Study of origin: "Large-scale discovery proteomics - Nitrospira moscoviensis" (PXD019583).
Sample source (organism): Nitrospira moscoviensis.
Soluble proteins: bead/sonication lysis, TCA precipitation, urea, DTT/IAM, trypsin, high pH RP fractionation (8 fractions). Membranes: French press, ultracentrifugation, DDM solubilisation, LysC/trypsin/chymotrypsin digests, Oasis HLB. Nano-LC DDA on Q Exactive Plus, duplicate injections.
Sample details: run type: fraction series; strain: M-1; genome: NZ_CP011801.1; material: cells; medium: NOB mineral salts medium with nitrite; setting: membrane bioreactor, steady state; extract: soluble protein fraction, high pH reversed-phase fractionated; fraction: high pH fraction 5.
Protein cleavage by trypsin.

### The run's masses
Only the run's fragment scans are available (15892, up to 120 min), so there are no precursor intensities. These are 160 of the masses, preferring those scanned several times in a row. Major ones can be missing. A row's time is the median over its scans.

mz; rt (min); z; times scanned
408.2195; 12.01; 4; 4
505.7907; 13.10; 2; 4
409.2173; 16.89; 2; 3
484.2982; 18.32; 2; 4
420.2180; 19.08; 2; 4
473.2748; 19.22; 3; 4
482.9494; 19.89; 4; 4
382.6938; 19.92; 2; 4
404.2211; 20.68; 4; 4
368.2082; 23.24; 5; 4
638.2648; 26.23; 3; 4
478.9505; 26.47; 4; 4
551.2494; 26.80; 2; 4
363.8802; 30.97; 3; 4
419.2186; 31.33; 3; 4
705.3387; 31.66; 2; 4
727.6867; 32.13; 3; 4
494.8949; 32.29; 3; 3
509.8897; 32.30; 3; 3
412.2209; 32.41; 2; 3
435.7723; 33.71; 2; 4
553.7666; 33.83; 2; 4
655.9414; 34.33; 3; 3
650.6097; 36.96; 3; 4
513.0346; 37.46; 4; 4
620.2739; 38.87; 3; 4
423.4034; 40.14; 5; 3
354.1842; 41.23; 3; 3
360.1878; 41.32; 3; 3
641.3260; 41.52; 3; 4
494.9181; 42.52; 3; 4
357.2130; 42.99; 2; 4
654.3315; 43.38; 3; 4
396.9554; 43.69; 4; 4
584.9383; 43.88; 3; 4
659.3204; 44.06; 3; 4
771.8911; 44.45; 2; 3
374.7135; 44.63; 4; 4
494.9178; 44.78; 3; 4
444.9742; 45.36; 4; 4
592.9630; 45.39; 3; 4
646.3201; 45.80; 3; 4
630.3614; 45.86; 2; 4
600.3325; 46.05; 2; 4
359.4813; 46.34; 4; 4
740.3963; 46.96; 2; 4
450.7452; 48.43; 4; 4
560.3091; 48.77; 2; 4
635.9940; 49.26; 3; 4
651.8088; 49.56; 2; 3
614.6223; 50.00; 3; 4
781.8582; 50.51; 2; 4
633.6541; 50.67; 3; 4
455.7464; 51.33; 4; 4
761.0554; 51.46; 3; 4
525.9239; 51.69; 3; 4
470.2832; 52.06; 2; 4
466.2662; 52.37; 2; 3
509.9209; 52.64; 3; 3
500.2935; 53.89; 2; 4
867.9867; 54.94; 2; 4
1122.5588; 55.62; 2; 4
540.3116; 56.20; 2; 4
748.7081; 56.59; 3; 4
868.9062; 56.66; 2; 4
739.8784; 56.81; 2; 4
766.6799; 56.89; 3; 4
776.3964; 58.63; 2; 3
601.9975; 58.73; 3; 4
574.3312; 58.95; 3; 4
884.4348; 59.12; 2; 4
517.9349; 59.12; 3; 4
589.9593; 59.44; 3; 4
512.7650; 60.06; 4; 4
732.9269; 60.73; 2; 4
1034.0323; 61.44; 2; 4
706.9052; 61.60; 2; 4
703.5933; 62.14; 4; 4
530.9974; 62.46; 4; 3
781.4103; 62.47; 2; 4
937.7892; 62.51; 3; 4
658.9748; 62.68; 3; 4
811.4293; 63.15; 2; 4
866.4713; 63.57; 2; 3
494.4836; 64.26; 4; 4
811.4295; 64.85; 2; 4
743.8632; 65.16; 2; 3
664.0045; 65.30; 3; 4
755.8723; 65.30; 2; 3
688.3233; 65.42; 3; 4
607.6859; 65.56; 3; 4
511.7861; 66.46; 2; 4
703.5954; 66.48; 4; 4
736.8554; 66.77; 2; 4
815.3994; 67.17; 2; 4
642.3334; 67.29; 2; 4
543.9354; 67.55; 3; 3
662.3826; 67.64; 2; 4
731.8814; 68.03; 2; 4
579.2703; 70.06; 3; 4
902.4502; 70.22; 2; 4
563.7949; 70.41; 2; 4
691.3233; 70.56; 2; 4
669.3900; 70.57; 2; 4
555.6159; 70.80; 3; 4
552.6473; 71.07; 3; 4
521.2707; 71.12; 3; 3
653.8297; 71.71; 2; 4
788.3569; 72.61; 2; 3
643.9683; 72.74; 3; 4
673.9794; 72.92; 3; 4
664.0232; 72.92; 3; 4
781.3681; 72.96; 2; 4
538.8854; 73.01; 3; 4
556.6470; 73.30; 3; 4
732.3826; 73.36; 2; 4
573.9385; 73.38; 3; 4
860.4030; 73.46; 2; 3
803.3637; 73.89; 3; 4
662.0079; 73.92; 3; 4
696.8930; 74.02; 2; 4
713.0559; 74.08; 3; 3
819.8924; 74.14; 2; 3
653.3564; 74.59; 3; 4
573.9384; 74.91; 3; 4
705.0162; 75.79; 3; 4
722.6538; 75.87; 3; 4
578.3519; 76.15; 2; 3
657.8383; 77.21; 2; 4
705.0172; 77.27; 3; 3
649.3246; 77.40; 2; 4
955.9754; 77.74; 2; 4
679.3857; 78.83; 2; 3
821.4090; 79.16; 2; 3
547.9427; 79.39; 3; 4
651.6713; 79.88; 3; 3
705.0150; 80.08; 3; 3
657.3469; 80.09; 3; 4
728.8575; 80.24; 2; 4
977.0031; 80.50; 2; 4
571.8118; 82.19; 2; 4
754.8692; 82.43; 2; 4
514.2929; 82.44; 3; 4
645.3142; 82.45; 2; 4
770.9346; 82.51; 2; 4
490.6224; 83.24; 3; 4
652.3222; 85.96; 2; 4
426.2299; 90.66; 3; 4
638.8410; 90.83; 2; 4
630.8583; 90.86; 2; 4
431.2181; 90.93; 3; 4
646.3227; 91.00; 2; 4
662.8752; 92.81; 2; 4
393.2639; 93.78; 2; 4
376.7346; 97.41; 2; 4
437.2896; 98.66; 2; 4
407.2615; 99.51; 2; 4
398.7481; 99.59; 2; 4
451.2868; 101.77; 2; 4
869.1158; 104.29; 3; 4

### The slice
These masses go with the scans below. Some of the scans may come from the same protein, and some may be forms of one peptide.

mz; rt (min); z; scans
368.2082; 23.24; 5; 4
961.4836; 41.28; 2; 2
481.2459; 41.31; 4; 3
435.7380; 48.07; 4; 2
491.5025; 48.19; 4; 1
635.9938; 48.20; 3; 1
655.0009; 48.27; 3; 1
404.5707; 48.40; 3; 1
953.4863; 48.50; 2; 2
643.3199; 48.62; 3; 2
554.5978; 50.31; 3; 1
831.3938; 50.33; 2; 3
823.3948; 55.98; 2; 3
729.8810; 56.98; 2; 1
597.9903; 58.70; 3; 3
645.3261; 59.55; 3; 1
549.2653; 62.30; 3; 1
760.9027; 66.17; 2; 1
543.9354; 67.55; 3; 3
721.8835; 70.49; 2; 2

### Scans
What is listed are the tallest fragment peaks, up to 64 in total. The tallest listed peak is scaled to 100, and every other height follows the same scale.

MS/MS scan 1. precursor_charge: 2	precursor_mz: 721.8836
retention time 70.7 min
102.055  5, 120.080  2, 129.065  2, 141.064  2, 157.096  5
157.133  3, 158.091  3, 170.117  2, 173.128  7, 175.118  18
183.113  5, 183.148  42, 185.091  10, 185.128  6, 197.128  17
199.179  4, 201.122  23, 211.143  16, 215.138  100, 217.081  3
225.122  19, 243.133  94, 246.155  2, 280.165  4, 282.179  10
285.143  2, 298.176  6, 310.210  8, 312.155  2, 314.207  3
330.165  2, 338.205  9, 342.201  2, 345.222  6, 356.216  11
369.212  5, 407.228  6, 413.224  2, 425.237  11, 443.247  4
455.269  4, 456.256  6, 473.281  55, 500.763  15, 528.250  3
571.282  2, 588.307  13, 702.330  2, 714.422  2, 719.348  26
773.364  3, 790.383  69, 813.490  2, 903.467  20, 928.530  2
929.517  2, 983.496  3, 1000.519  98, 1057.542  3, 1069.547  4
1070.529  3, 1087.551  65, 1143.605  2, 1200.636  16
Best match: ELISPIAMDQGLR
Certainty: 0.99
Other possibilities: nothing close
From: Elongation factor Tu (tufB, A0A0K2G9S8)
Explained peaks: a2 at 215.138; y9 at 1000.519; b2 at 243.133; y7 at 790.383; y10 at 1087.551; y4 at 473.281; internal PI-CO at 183.148; y6 at 719.348; internal IS at 201.122; y8 at 903.467; b2-H2O at 225.122; y1 at 175.118; internal PI at 211.143; y11 at 1200.636; y9++ at 500.763; y5 at 588.307; b3 at 356.216; b4-H2O at 425.237; internal PIA at 282.179; internal SP at 185.091; b3-H2O at 338.205; internal IS-CO at 173.128; y4-NH3 at 456.256; internal ISP at 298.176; internal IA at 185.128; y3 at 345.222; internal SP-CO at 157.096; internal IS-H2O at 183.113; a1 at 102.055; internal SPIA at 369.212; internal ISP-H2O at 280.165; b4 at 443.247; y4-H2O at 455.269; y10-H2O at 1069.547; y9-NH3 at 983.496; y10-NH3 at 1070.529; internal PIAMD at 528.250; internal LIS at 314.207; y1-NH3 at 158.091; y7-NH3 at 773.364; internal IA-CO at 157.133; y5-NH3 at 571.282

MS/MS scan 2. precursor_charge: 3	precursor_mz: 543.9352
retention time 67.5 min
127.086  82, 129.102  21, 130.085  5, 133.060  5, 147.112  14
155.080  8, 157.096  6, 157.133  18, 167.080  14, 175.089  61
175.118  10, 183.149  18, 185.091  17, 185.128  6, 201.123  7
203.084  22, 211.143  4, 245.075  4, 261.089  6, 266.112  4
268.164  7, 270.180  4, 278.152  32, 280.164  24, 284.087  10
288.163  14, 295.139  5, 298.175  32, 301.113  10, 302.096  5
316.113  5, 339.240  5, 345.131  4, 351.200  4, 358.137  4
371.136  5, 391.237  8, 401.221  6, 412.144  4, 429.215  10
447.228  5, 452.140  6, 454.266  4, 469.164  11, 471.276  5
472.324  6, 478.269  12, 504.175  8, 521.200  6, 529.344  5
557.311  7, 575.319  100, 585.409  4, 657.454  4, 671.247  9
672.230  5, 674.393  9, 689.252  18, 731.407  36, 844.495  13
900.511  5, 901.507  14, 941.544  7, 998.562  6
Best match: AMEGDQGPLGVPSIMK
Certainty: 0.99
Other possibilities: nothing close
From: Elongation factor Tu (tufB, A0A0K2G9S8)
Explained peaks: y5 at 575.319; internal GP-CO at 127.086; a2 at 175.089; y7 at 731.407; y2 at 278.152; internal PSI at 298.175; internal PSI-H2O at 280.164; b2 at 203.084; y1-H2O at 129.102; b7 at 689.252; internal PL-CO at 183.149; internal PS at 185.091; y1 at 147.112; y5++ at 288.163; internal PS-H2O at 167.080; y8 at 844.495; y4 at 478.269; internal GDQ at 301.113; internal EGD-H2O at 284.087; internal PSIM at 429.215; b7-H2O at 671.247; y6 at 674.393; internal GP at 155.080; b5 at 504.175; y3 at 391.237; y5-H2O at 557.311; y9 at 941.544; internal SI at 201.123; internal GPL at 268.164; internal GV at 157.096; internal ME at 261.089; y10 at 998.562; b7-NH3 at 672.230; y9++ at 471.276; b4-H2O at 371.136; internal EGD at 302.096; y1-NH3 at 130.085; internal PL at 211.143; internal LGV at 270.180; internal GDQG at 358.137

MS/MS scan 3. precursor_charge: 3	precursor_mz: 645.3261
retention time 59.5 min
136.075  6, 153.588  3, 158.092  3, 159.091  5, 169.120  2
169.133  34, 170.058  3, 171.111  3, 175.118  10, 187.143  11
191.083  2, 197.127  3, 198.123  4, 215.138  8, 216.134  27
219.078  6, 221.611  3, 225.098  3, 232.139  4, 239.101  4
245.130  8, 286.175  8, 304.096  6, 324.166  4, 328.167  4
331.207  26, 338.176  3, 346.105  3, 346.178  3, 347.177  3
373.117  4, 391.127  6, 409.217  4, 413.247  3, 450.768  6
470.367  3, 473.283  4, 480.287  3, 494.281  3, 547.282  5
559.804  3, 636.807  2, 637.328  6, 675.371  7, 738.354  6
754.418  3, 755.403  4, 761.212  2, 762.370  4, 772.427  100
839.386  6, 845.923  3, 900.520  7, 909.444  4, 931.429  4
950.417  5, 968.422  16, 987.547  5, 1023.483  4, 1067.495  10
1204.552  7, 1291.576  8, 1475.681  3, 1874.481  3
Best match: IMTIAISHVEYETDK[Formyl]R
Certainty: 0.90
Other possibilities: nothing close
From: Elongation factor Tu (tufB, A0A0K2G9S8)
Explained peaks: y2 at 331.207; y7 at 968.422; y1 at 175.118; y8 at 1067.495; b2 at 245.130; internal TIA at 286.175; y10 at 1291.576; y9 at 1204.552; imm(Y) at 136.075; y6 at 839.386; y12++ at 738.354; y4 at 547.282; y7-H2O at 950.417; b3-H2O at 328.167; internal AISH at 409.217; internal SHV at 324.166; y1-NH3 at 158.092; b3 at 346.178

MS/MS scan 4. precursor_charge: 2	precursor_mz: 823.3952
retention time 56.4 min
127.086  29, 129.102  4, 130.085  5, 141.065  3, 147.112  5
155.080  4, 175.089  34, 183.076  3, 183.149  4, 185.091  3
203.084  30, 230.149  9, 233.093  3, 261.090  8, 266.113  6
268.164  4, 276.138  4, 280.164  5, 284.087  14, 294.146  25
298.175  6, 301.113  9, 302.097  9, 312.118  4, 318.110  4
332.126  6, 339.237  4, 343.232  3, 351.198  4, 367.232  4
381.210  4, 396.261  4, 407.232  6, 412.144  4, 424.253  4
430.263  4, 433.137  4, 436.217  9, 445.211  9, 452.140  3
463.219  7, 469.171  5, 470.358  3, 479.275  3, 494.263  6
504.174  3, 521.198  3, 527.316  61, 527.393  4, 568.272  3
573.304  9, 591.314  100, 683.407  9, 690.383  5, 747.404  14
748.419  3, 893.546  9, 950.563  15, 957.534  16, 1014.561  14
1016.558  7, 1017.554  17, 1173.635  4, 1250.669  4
Compared with scan 2, this peptide measures about 15.99 Da heavier. The peaks in common include scan 2's b2, b5 and y1. Moved by the same mass: that scan's y2 to 294.146, y3 to 407.232, y4 to 494.263, y5 to 591.314, y6 to 690.383.
Best match: AMEGDQGPLGVPSIM[Oxidation]K
Certainty: 0.99
Other possibilities: nothing close
From: Elongation factor Tu (tufB, A0A0K2G9S8)
Explained peaks: y5 at 591.314; y5-CH4SO at 527.316; a2 at 175.089; b2 at 203.084; internal GP-CO at 127.086; y2 at 294.146; y9 at 957.534; y10-CH4SO at 950.563; y10 at 1014.561; y7 at 747.404; internal EGD-H2O at 284.087; y9-CH4SO at 893.546; internal GDQ at 301.113; internal EGD at 302.097; internal PSIM[Oxidation] at 445.211; y7-CH4SO at 683.407; y2-CH4SO at 230.149; y5-H2O at 573.304; internal ME at 261.090; internal PSI at 298.175; y4 at 494.263; y3 at 407.232; b3 at 332.126; y1 at 147.112; y6 at 690.383; y1-NH3 at 130.085; internal PSI-H2O at 280.164; internal GP at 155.080; internal MEG at 318.110; y2-H2O at 276.138; y1-H2O at 129.102; y4-CH4SO at 430.263; y13-CH4SO at 1250.669; internal MEGD at 433.137; internal PLGV at 367.232; internal GPL at 268.164; internal ME-CO at 233.093; b5 at 504.174; internal PS at 185.091; y3-CH4SO at 343.232; y9++ at 479.275

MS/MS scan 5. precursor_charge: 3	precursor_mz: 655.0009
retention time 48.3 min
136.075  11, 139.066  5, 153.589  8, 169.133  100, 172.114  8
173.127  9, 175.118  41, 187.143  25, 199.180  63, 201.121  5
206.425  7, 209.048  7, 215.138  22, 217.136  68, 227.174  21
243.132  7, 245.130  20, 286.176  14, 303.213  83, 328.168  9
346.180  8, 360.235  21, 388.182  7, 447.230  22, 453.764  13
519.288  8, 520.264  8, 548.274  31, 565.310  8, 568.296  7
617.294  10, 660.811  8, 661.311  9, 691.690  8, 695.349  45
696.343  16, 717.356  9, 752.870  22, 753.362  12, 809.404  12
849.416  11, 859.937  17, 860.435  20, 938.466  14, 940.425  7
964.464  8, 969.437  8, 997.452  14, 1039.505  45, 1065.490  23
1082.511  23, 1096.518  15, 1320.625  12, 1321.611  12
Against scan 3, this peptide measures about 29.02 Da heavier. The peaks in common include scan 3's b2, b3 and y1. Shifted by that mass, divided by the ion's charge: that scan's y10 to 1320.625, y12++ to 752.870.
Best match: IMTIAISH[Carbamidomethyl]VEYETDKR
Certainty: 0.75
Other possibilities: IMTIAISHVE[Carbamidomethyl]YETDKR (0.05); IMTIAISHVEYE[Carbamidomethyl]TDKR (0.05)
From: Elongation factor Tu (tufB, A0A0K2G9S8)
Explained peaks (top candidate): y2 at 303.213; a2 at 217.136; y8 at 1039.505; y1 at 175.118; y12++ at 752.870; y14++ M+1 at 860.435; b2 at 245.130; y14++ at 859.937; internal TIA at 286.176; y10 at 1320.625; y13++ at 809.404; imm(Y) at 136.075; y9++ at 617.294; y10++ M+1 at 661.311; b3-H2O at 328.168; y11++ at 717.356; b3 at 346.180; y10++ at 660.811; y4 at 519.288; y8++ at 520.264; y7 at 940.425

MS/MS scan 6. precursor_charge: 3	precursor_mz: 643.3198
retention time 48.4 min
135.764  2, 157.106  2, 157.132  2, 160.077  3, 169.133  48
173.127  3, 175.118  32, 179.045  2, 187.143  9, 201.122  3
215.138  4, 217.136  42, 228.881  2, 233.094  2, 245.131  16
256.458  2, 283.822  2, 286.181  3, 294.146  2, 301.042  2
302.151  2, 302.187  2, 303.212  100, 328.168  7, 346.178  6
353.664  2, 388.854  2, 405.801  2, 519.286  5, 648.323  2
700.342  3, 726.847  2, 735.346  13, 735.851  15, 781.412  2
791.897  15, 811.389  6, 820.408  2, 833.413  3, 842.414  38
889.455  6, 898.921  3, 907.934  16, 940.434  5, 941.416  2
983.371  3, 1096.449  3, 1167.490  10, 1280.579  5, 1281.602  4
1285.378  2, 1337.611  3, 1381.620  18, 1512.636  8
Best match: no confident match

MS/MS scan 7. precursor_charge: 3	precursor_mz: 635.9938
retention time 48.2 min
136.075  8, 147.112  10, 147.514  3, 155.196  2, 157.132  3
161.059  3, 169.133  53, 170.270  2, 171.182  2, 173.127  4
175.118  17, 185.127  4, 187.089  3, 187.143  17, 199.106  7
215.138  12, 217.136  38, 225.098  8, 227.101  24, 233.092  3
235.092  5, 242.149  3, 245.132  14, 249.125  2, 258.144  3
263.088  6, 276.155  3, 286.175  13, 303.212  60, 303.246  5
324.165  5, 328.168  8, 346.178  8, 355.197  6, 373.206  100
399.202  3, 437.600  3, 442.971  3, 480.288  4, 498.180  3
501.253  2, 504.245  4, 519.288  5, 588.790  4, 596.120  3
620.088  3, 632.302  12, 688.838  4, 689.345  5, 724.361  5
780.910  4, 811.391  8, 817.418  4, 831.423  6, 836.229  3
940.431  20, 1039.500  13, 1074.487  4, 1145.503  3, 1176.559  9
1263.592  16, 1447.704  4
Compared with scan 3, this peptide measures about 28.00 Da lighter. The peaks in common include that scan's b2, b3 and y1. Moved by the same mass: that scan's y2 to 303.212, y4 to 519.288, y6 to 811.391, y7 to 940.431, y8 to 1039.500.
Best match: IMTIAISHVEYETDKR
Certainty: 0.99
Other possibilities: nothing close
From: Elongation factor Tu (tufB, A0A0K2G9S8)
Explained peaks: y2 at 303.212; a2 at 217.136; y7 at 940.431; y1 at 175.118; internal TI-CO at 187.143; y10 at 1263.592; b2 at 245.132; y8 at 1039.500; internal TIA at 286.175; y10++ at 632.302; internal TI at 215.138; y9 at 1176.559; internal SH at 225.098; b3-H2O at 328.168; b3 at 346.178; imm(Y) at 136.075; y6 at 811.391; y14++ at 831.423; y12++ at 724.361; y4 at 519.288; internal SHV at 324.165; y11++ M+1 at 689.345; internal IA at 185.127; y13++ at 780.910; y11++ at 688.838; y9++ at 588.790; y12 at 1447.704; internal IA-CO at 157.132; internal MT at 233.092

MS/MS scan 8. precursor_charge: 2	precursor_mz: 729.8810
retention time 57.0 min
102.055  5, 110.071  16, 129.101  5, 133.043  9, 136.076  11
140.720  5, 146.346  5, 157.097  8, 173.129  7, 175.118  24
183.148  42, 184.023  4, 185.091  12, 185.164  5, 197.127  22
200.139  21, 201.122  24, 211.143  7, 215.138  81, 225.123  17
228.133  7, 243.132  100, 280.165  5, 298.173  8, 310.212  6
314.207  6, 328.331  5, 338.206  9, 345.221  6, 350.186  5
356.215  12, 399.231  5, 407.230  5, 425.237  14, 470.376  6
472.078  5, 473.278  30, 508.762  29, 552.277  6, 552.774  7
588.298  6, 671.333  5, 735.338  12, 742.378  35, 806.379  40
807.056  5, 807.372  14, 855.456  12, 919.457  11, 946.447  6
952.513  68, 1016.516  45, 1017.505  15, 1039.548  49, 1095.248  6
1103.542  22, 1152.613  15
Compared with scan 1, this peptide measures about 15.99 Da heavier. The peaks in common include scan 1's b2, b3, y1, y3, y4 and y5. Moved by the same mass, divided by the ion's charge: scan 1's y6 to 735.338, y7 to 806.379, y8 to 919.457, y9 to 1016.516, y9++ to 508.762.
Best match: ELISPIAM[Oxidation]DQGLR
Certainty: 0.99
Other possibilities: nothing close
From: Elongation factor Tu (tufB, A0A0K2G9S8)
Explained peaks: b2 at 243.132; a2 at 215.138; y9-CH4SO at 952.513; y10-CH4SO at 1039.548; y9 at 1016.516; internal PI-CO at 183.148; y7 at 806.379; y7-CH4SO at 742.378; y4 at 473.278; y9++ at 508.762; y1 at 175.118; internal IS at 201.122; y10 at 1103.542; b2-H2O at 225.123; b4-H2O at 425.237; y6 at 735.338; b3 at 356.215; y8-CH4SO at 855.456; internal SP at 185.091; y8 at 919.457; b3-H2O at 338.206; internal ISP at 298.173; internal SP-CO at 157.097; y10++ M+1 at 552.774; internal PI at 211.143; internal IS-CO at 173.129; y3 at 345.221; y5 at 588.298; y10++ at 552.277; internal LIS at 314.207; a1 at 102.055; internal ISP-H2O at 280.165

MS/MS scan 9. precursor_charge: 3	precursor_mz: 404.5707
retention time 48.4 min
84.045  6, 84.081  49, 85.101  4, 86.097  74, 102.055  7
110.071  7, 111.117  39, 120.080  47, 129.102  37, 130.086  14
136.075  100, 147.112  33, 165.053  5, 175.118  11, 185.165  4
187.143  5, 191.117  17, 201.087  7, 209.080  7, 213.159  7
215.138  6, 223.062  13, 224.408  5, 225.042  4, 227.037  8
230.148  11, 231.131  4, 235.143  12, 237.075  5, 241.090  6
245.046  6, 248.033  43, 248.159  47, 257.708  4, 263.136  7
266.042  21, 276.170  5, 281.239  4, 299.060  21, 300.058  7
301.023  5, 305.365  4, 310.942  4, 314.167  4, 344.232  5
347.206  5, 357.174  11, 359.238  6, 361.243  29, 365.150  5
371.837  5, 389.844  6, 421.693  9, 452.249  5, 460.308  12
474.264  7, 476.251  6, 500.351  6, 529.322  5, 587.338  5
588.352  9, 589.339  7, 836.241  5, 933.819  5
Best match: FKAEIYVLTK
Certainty: 0.99
Other possibilities: nothing close
From: Elongation factor Tu (tufB, A0A0K2G9S8)
Explained peaks: imm(Y) at 136.075; imm(L/I) at 86.097; imm(K-NH3) at 84.081; y2 at 248.159; imm(F) at 120.080; y1-H2O at 129.102; y1 at 147.112; y3 at 361.243; y1-NH3 at 130.086; y4 at 460.308; internal YV-CO at 235.143; y2-H2O at 230.148; imm(E) at 102.055; b8-NH3++ at 474.264; internal AE at 201.087; internal VL at 213.159; internal YV at 263.136; b5 at 589.339; imm(E-H2O) at 84.045; internal LT at 215.138; b4 at 476.251; internal LT-CO at 187.143; b2 at 276.170; b3 at 347.206; y2-NH3 at 231.131; internal VL-CO at 185.165

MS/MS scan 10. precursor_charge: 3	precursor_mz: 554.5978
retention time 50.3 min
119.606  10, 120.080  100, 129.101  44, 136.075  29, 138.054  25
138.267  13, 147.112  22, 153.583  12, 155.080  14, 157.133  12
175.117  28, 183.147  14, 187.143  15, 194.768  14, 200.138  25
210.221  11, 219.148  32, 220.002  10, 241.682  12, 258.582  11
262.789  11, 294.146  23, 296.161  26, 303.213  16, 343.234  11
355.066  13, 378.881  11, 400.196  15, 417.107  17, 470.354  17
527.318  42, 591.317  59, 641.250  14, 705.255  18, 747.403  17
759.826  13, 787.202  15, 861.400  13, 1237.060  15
Compared with scan 4, the neutral mass is about 16.00 Da heavier. The peaks in common include that scan's y1, y2, y5 and y7.
Best match: AM[Oxidation]EGDQGPLGVPSIM[Oxidation]K
Certainty: 0.90
Other possibilities: nothing close
From: Elongation factor Tu (tufB, A0A0K2G9S8)
Explained peaks: y5 at 591.317; y1-H2O at 129.101; y5-CH4SO at 527.318; y5++ at 296.161; y2 at 294.146; y1 at 147.112; b7 at 705.255; y7 at 747.403; b7-CH4SO at 641.250; b2-CH4SO at 155.080; y3-CH4SO at 343.234

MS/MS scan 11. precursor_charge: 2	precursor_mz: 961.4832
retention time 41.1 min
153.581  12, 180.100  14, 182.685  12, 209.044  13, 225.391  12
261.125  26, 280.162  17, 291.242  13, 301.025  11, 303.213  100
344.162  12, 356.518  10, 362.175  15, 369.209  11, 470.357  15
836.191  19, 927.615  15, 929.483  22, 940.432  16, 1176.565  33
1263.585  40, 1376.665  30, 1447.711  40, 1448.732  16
Compared with scan 7, this peptide measures about 15.99 Da heavier. Shared peaks include scan 7's y2, y7, y9, y10 and y12. Shifted by that mass: scan 7's b2 to 261.125, b3 to 362.175.
Best match: IM[Oxidation]TIAISHVEYETDKR
Certainty: 0.99
Other possibilities: nothing close
From: Elongation factor Tu (tufB, A0A0K2G9S8)
Explained peaks: y2 at 303.213; y10 at 1263.585; y12 at 1447.711; y9 at 1176.565; y11 at 1376.665; b2 at 261.125; prec-CH4SO++ at 929.483; y7 at 940.432; b3 at 362.175; b3-H2O at 344.162

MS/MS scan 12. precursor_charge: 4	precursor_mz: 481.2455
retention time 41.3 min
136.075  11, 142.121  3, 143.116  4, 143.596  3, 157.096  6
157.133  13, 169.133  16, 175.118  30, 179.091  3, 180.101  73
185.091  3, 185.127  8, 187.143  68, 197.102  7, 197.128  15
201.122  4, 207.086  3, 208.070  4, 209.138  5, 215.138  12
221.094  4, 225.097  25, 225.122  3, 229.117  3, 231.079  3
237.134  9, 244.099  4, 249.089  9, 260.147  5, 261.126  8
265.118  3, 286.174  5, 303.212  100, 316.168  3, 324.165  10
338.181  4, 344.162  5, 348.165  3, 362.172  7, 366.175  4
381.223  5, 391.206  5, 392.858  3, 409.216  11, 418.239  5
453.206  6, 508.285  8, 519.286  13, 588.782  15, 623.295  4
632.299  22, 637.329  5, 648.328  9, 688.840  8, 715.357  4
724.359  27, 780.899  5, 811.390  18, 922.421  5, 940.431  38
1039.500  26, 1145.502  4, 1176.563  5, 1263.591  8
The same neutral mass as scan 11, at another charge and at about the same time. Shared peaks include scan 11's b2, b3, y2, y7, y9 and y10.
Best match: IM[Oxidation]TIAISHVEYETDKR
Certainty: 0.99
Other possibilities: nothing close
From: Elongation factor Tu (tufB, A0A0K2G9S8)
Explained peaks: y2 at 303.212; internal TI-CO at 187.143; y7 at 940.431; y1 at 175.118; y12++ at 724.359; y8 at 1039.500; internal SH at 225.097; y10++ at 632.299; y6 at 811.390; y9++ at 588.782; b2-CH4SO at 197.128; y4 at 519.286; internal IA-CO at 157.133; internal TI at 215.138; internal AISH at 409.216; imm(Y) at 136.075; internal SHV at 324.165; internal M[Oxidation]T at 249.089; y5 at 648.328; internal HV at 237.134; y11++ at 688.840; y10 at 1263.591; b2 at 261.126; internal IA at 185.127; internal SH-CO at 197.102; b3 at 362.172; internal SHVE at 453.206; internal TIA at 286.174; b3-H2O at 344.162; y3 at 418.239; y4++ at 260.147; internal HV-CO at 209.138; y7-H2O at 922.421; y13++ at 780.899; y9 at 1176.563; internal IS at 201.122; internal HVE at 366.175; y10-H2O++ at 623.295; internal ISH at 338.181; y12-H2O++ at 715.357; internal M[Oxidation]T-CO at 221.094; internal HVE-H2O at 348.165; y2-NH3++ at 143.596; internal VE at 229.117; internal SH-H2O at 207.086; y9+++ at 392.858; internal M[Oxidation]T-H2O at 231.079

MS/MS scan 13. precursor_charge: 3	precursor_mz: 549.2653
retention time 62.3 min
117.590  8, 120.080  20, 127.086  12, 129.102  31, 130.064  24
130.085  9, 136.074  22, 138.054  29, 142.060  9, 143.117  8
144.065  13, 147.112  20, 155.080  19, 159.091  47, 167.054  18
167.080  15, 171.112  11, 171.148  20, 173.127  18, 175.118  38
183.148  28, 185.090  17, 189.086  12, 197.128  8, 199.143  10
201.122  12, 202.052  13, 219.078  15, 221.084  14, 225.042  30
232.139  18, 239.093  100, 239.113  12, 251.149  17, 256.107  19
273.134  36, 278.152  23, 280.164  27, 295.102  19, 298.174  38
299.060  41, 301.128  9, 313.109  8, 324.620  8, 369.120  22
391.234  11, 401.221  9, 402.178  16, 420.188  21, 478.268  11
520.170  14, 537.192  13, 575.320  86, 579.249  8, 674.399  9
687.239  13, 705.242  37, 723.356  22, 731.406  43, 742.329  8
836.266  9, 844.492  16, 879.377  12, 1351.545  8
Relative to scan 10, the neutral mass is about 16.00 Da lighter. The peaks in common include that scan's b7 and y1. Shifted by that mass: that scan's y2 to 278.152, y5 to 575.320, y7 to 731.406.
Best match: AM[Oxidation]EGDQGPLGVPSIMK
Certainty: 0.99
Other possibilities: nothing close
From: Elongation factor Tu (tufB, A0A0K2G9S8)
Explained peaks: y5 at 575.320; y7 at 731.406; internal PSI at 298.174; b7 at 705.242; y1-H2O at 129.102; internal PSI-H2O at 280.164; y2 at 278.152; y1 at 147.112; b2-CH4SO at 155.080; y8 at 844.492; b2 at 219.078; b5 at 520.170; b7-H2O at 687.239; y4 at 478.268; y3 at 391.234; y6 at 674.399; y1-NH3 at 130.085

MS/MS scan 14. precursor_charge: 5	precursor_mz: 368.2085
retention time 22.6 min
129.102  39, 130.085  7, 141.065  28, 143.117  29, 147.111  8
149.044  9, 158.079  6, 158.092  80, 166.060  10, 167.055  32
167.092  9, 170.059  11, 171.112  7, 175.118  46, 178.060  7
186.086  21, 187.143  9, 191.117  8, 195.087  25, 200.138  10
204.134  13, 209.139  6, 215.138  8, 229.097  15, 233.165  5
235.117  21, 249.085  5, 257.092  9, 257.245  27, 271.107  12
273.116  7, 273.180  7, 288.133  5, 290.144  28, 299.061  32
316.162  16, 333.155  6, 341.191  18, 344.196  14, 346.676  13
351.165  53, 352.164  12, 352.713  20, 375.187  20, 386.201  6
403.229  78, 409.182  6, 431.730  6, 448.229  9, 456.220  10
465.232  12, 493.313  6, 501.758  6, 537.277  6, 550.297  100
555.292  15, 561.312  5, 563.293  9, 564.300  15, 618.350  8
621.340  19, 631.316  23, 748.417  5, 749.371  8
Best match: KKPHVNIGTIGHVDHGK
Certainty: 0.99
Other possibilities: nothing close
From: Elongation factor Tu (tufB, A0A0K2G9S8)
Explained peaks: b2++ at 129.102; y7++ at 375.187; b6++ at 352.713; y3 at 341.191; b16+++ at 564.300; y5 at 555.292; b6-NH3++ at 344.196; y2 at 204.134; y6++ at 346.676; y4 at 456.220; y1 at 147.111; y7 at 749.371; y1-NH3 at 130.085; y5-H2O at 537.277; y10-H2O++ at 501.758; y8++ at 431.730

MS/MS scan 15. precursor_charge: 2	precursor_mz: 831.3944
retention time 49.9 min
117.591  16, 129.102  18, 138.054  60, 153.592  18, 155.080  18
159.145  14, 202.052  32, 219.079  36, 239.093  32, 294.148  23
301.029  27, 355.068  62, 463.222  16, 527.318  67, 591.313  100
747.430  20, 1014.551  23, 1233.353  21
Relative to scan 4, this peptide measures about 16.00 Da heavier. Shared peaks include that scan's y2, y5 and y10. Moved by the same mass: scan 4's b2 to 219.079.
Best match: AM[Oxidation]EGDQGPLGVPSIM[Oxidation]K
Certainty: 0.90
Other possibilities: nothing close
From: Elongation factor Tu (tufB, A0A0K2G9S8)
Explained peaks: y5 at 591.313; y5-CH4SO at 527.318; b2 at 219.079; y2 at 294.148; y10 at 1014.551; b2-CH4SO at 155.080; y1-H2O at 129.102

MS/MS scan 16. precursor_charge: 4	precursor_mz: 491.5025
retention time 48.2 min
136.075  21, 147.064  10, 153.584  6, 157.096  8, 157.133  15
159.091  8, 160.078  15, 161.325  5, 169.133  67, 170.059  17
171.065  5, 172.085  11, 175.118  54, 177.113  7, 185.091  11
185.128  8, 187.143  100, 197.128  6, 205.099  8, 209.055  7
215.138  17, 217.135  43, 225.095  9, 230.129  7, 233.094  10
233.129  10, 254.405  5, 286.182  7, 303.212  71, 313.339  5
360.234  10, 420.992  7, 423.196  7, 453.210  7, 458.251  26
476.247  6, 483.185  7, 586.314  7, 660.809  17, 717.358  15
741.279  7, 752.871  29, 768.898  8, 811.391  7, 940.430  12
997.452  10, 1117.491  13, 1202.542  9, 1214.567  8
Best match: IMTIAISH[Carbamidomethyl]VEYETDKR
Certainty: 0.35
Other possibilities: nothing close
From: Elongation factor Tu (tufB, A0A0K2G9S8), if the peptide is right
Explained peaks: y2 at 303.212; y1 at 175.118; a2 at 217.135; y12++ at 752.871; imm(Y) at 136.075; y10++ at 660.809; y11++ at 717.358; y7 at 940.430; y6 at 811.391; internal H[Carbamidomethyl]VE at 423.196

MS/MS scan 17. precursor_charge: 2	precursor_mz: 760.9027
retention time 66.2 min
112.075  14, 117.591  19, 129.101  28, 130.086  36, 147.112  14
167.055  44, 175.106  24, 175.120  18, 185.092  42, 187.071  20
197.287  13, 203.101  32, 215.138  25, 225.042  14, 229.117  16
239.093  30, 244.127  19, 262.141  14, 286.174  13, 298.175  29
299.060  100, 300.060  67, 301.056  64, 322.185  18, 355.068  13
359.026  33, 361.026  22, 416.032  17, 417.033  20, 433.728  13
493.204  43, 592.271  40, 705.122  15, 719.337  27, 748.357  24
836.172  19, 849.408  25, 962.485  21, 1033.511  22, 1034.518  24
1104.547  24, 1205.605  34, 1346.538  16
Best match: TTLTAALTK[Formyl]VC[Carbamidomethyl]ADK
Certainty: 0.90
Other possibilities: nothing close
From: Elongation factor Tu (tufB, A0A0K2G9S8)
Explained peaks: y4 at 493.204; b2-H2O at 185.092; y5 at 592.271; y1-NH3 at 130.086; y11 at 1205.605; b2 at 203.101; b3-H2O at 298.175; y1-H2O at 129.101; y7 at 849.408; y6 at 748.357; y10 at 1104.547; a2 at 175.106; y9 M+1 at 1034.518; y9 at 1033.511; y8 at 962.485; y2-H2O at 244.127; y2 at 262.141; y1 at 147.112; internal LTA at 286.174

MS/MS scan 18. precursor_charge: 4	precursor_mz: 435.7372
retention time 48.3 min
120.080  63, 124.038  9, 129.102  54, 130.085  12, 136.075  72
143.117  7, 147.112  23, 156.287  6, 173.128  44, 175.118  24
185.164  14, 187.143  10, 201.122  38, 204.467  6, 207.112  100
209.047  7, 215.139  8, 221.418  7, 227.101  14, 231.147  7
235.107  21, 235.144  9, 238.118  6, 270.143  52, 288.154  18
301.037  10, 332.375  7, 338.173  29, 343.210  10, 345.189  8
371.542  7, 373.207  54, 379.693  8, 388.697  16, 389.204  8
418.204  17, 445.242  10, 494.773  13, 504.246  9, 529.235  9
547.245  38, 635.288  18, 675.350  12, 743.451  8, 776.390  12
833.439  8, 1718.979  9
Best match: FKAEIYVLTKEEGGR
Certainty: 0.99
Other possibilities: nothing close
From: Elongation factor Tu (tufB, A0A0K2G9S8)
Explained peaks: imm(Y) at 136.075; imm(F) at 120.080; y5 at 547.245; y6++ at 338.173; y1 at 175.118; y4 at 418.204; y7++ at 388.697; y9++ at 494.773; y7 at 776.390; y8++ at 445.242; y5-H2O at 529.235; y7-H2O++ at 379.693

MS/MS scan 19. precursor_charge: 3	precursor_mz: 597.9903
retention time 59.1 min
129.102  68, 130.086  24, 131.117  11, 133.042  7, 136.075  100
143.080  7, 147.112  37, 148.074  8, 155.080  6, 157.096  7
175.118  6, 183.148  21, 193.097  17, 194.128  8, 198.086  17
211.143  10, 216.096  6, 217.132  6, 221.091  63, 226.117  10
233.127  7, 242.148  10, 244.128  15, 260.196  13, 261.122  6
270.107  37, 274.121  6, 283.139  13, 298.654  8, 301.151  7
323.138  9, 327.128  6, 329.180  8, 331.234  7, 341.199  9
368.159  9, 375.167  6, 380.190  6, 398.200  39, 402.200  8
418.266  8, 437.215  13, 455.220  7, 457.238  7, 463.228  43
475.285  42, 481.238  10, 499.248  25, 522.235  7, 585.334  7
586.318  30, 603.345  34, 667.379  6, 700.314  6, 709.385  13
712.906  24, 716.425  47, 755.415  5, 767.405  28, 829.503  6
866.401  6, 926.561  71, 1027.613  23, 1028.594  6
Best match: YGFPGDKTPIIQGSALK
Certainty: 0.99
Other possibilities: nothing close
From: Elongation factor Tu (tufB, A0A0K2G9S8)
Explained peaks: imm(Y) at 136.075; y9 at 926.561; y1-H2O at 129.102; b2 at 221.091; y7 at 716.425; y5 at 475.285; internal PGDK at 398.200; internal PGD at 270.107; y1 at 147.112; y6 at 603.345; y6-NH3 at 586.318; internal PGDKT at 499.248; y14++ at 712.906; y1-NH3 at 130.086; y10 at 1027.613; internal PI-CO at 183.148; a2 at 193.097; internal GSA-H2O at 198.086; internal DK at 244.128; y2 at 260.196; internal PI at 211.143; internal IQ at 242.148; b3 at 368.159; internal GSAL at 329.180; y4 at 418.266; y3 at 331.234; b5 at 522.235; internal GDK at 301.151; y6-H2O at 585.334; internal GSA at 216.096; internal PG at 155.080; b8 at 866.401; y8 at 829.503

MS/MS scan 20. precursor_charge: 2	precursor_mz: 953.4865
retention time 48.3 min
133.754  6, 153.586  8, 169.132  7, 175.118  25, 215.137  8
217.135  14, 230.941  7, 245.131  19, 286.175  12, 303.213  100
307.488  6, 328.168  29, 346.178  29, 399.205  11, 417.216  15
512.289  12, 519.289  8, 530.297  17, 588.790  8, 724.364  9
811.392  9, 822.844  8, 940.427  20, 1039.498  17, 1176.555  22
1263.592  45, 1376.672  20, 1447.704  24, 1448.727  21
The same neutral mass as scan 7, at another charge and at about the same time. The peaks in common include that scan's y6, y7, y8, y9, y9++, y10, y12 and y12++.
Best match: IMTIAISHVEYETDKR
Certainty: 0.99
Other possibilities: nothing close
From: Elongation factor Tu (tufB, A0A0K2G9S8)
Explained peaks: y2 at 303.213; y10 at 1263.592; b3 at 346.178; b3-H2O at 328.168; y1 at 175.118; y12 at 1447.704; y9 at 1176.555; y11 at 1376.672; y7 at 940.427; b2 at 245.131; y8 at 1039.498; b5 at 530.297; internal MTIA at 417.216; a2 at 217.135; internal TIA at 286.175; b5-H2O at 512.289; y6 at 811.392; y12++ at 724.364; y9++ at 588.790; internal TI at 215.137; y4 at 519.289

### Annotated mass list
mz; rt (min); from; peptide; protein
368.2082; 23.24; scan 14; KKPHVNIGTIGHVDHGK; tufB
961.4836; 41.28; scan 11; IM[Oxidation]TIAISHVEYETDKR; tufB
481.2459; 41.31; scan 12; IM[Oxidation]TIAISHVEYETDKR; tufB
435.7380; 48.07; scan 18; FKAEIYVLTKEEGGR; tufB
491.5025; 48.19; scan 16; IMTIAISH[Carbamidomethyl]VEYETDKR (only a guess); tufB, if the peptide is right
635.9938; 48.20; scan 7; IMTIAISHVEYETDKR; tufB
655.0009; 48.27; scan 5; IMTIAISH[Carbamidomethyl]VEYETDKR (site uncertain); tufB
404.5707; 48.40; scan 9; FKAEIYVLTK; tufB
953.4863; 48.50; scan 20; IMTIAISHVEYETDKR; tufB
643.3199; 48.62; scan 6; unassigned; -
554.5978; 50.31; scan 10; AM[Oxidation]EGDQGPLGVPSIM[Oxidation]K; tufB
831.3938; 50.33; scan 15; AM[Oxidation]EGDQGPLGVPSIM[Oxidation]K; tufB
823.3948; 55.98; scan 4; AMEGDQGPLGVPSIM[Oxidation]K; tufB
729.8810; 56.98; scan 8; ELISPIAM[Oxidation]DQGLR; tufB
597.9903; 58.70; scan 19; YGFPGDKTPIIQGSALK; tufB
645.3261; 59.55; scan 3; IMTIAISHVEYETDK[Formyl]R; tufB
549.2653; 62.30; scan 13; AM[Oxidation]EGDQGPLGVPSIMK; tufB
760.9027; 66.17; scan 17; TTLTAALTK[Formyl]VC[Carbamidomethyl]ADK; tufB
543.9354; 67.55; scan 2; AMEGDQGPLGVPSIMK; tufB
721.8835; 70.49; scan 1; ELISPIAMDQGLR; tufB

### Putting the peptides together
- Scans 1, 2, 3, 4, 5, 7, 8, 9, 10, 11, 12, 13, 14, 15, 17, 18, 19 and 20: 8 peptides of Elongation factor Tu (tufB, A0A0K2G9S8). These scans cover residues 9-39, 65-80, 166-198, 312-326 and 369-381 of its 401 residues. Scan 16 may belong here too.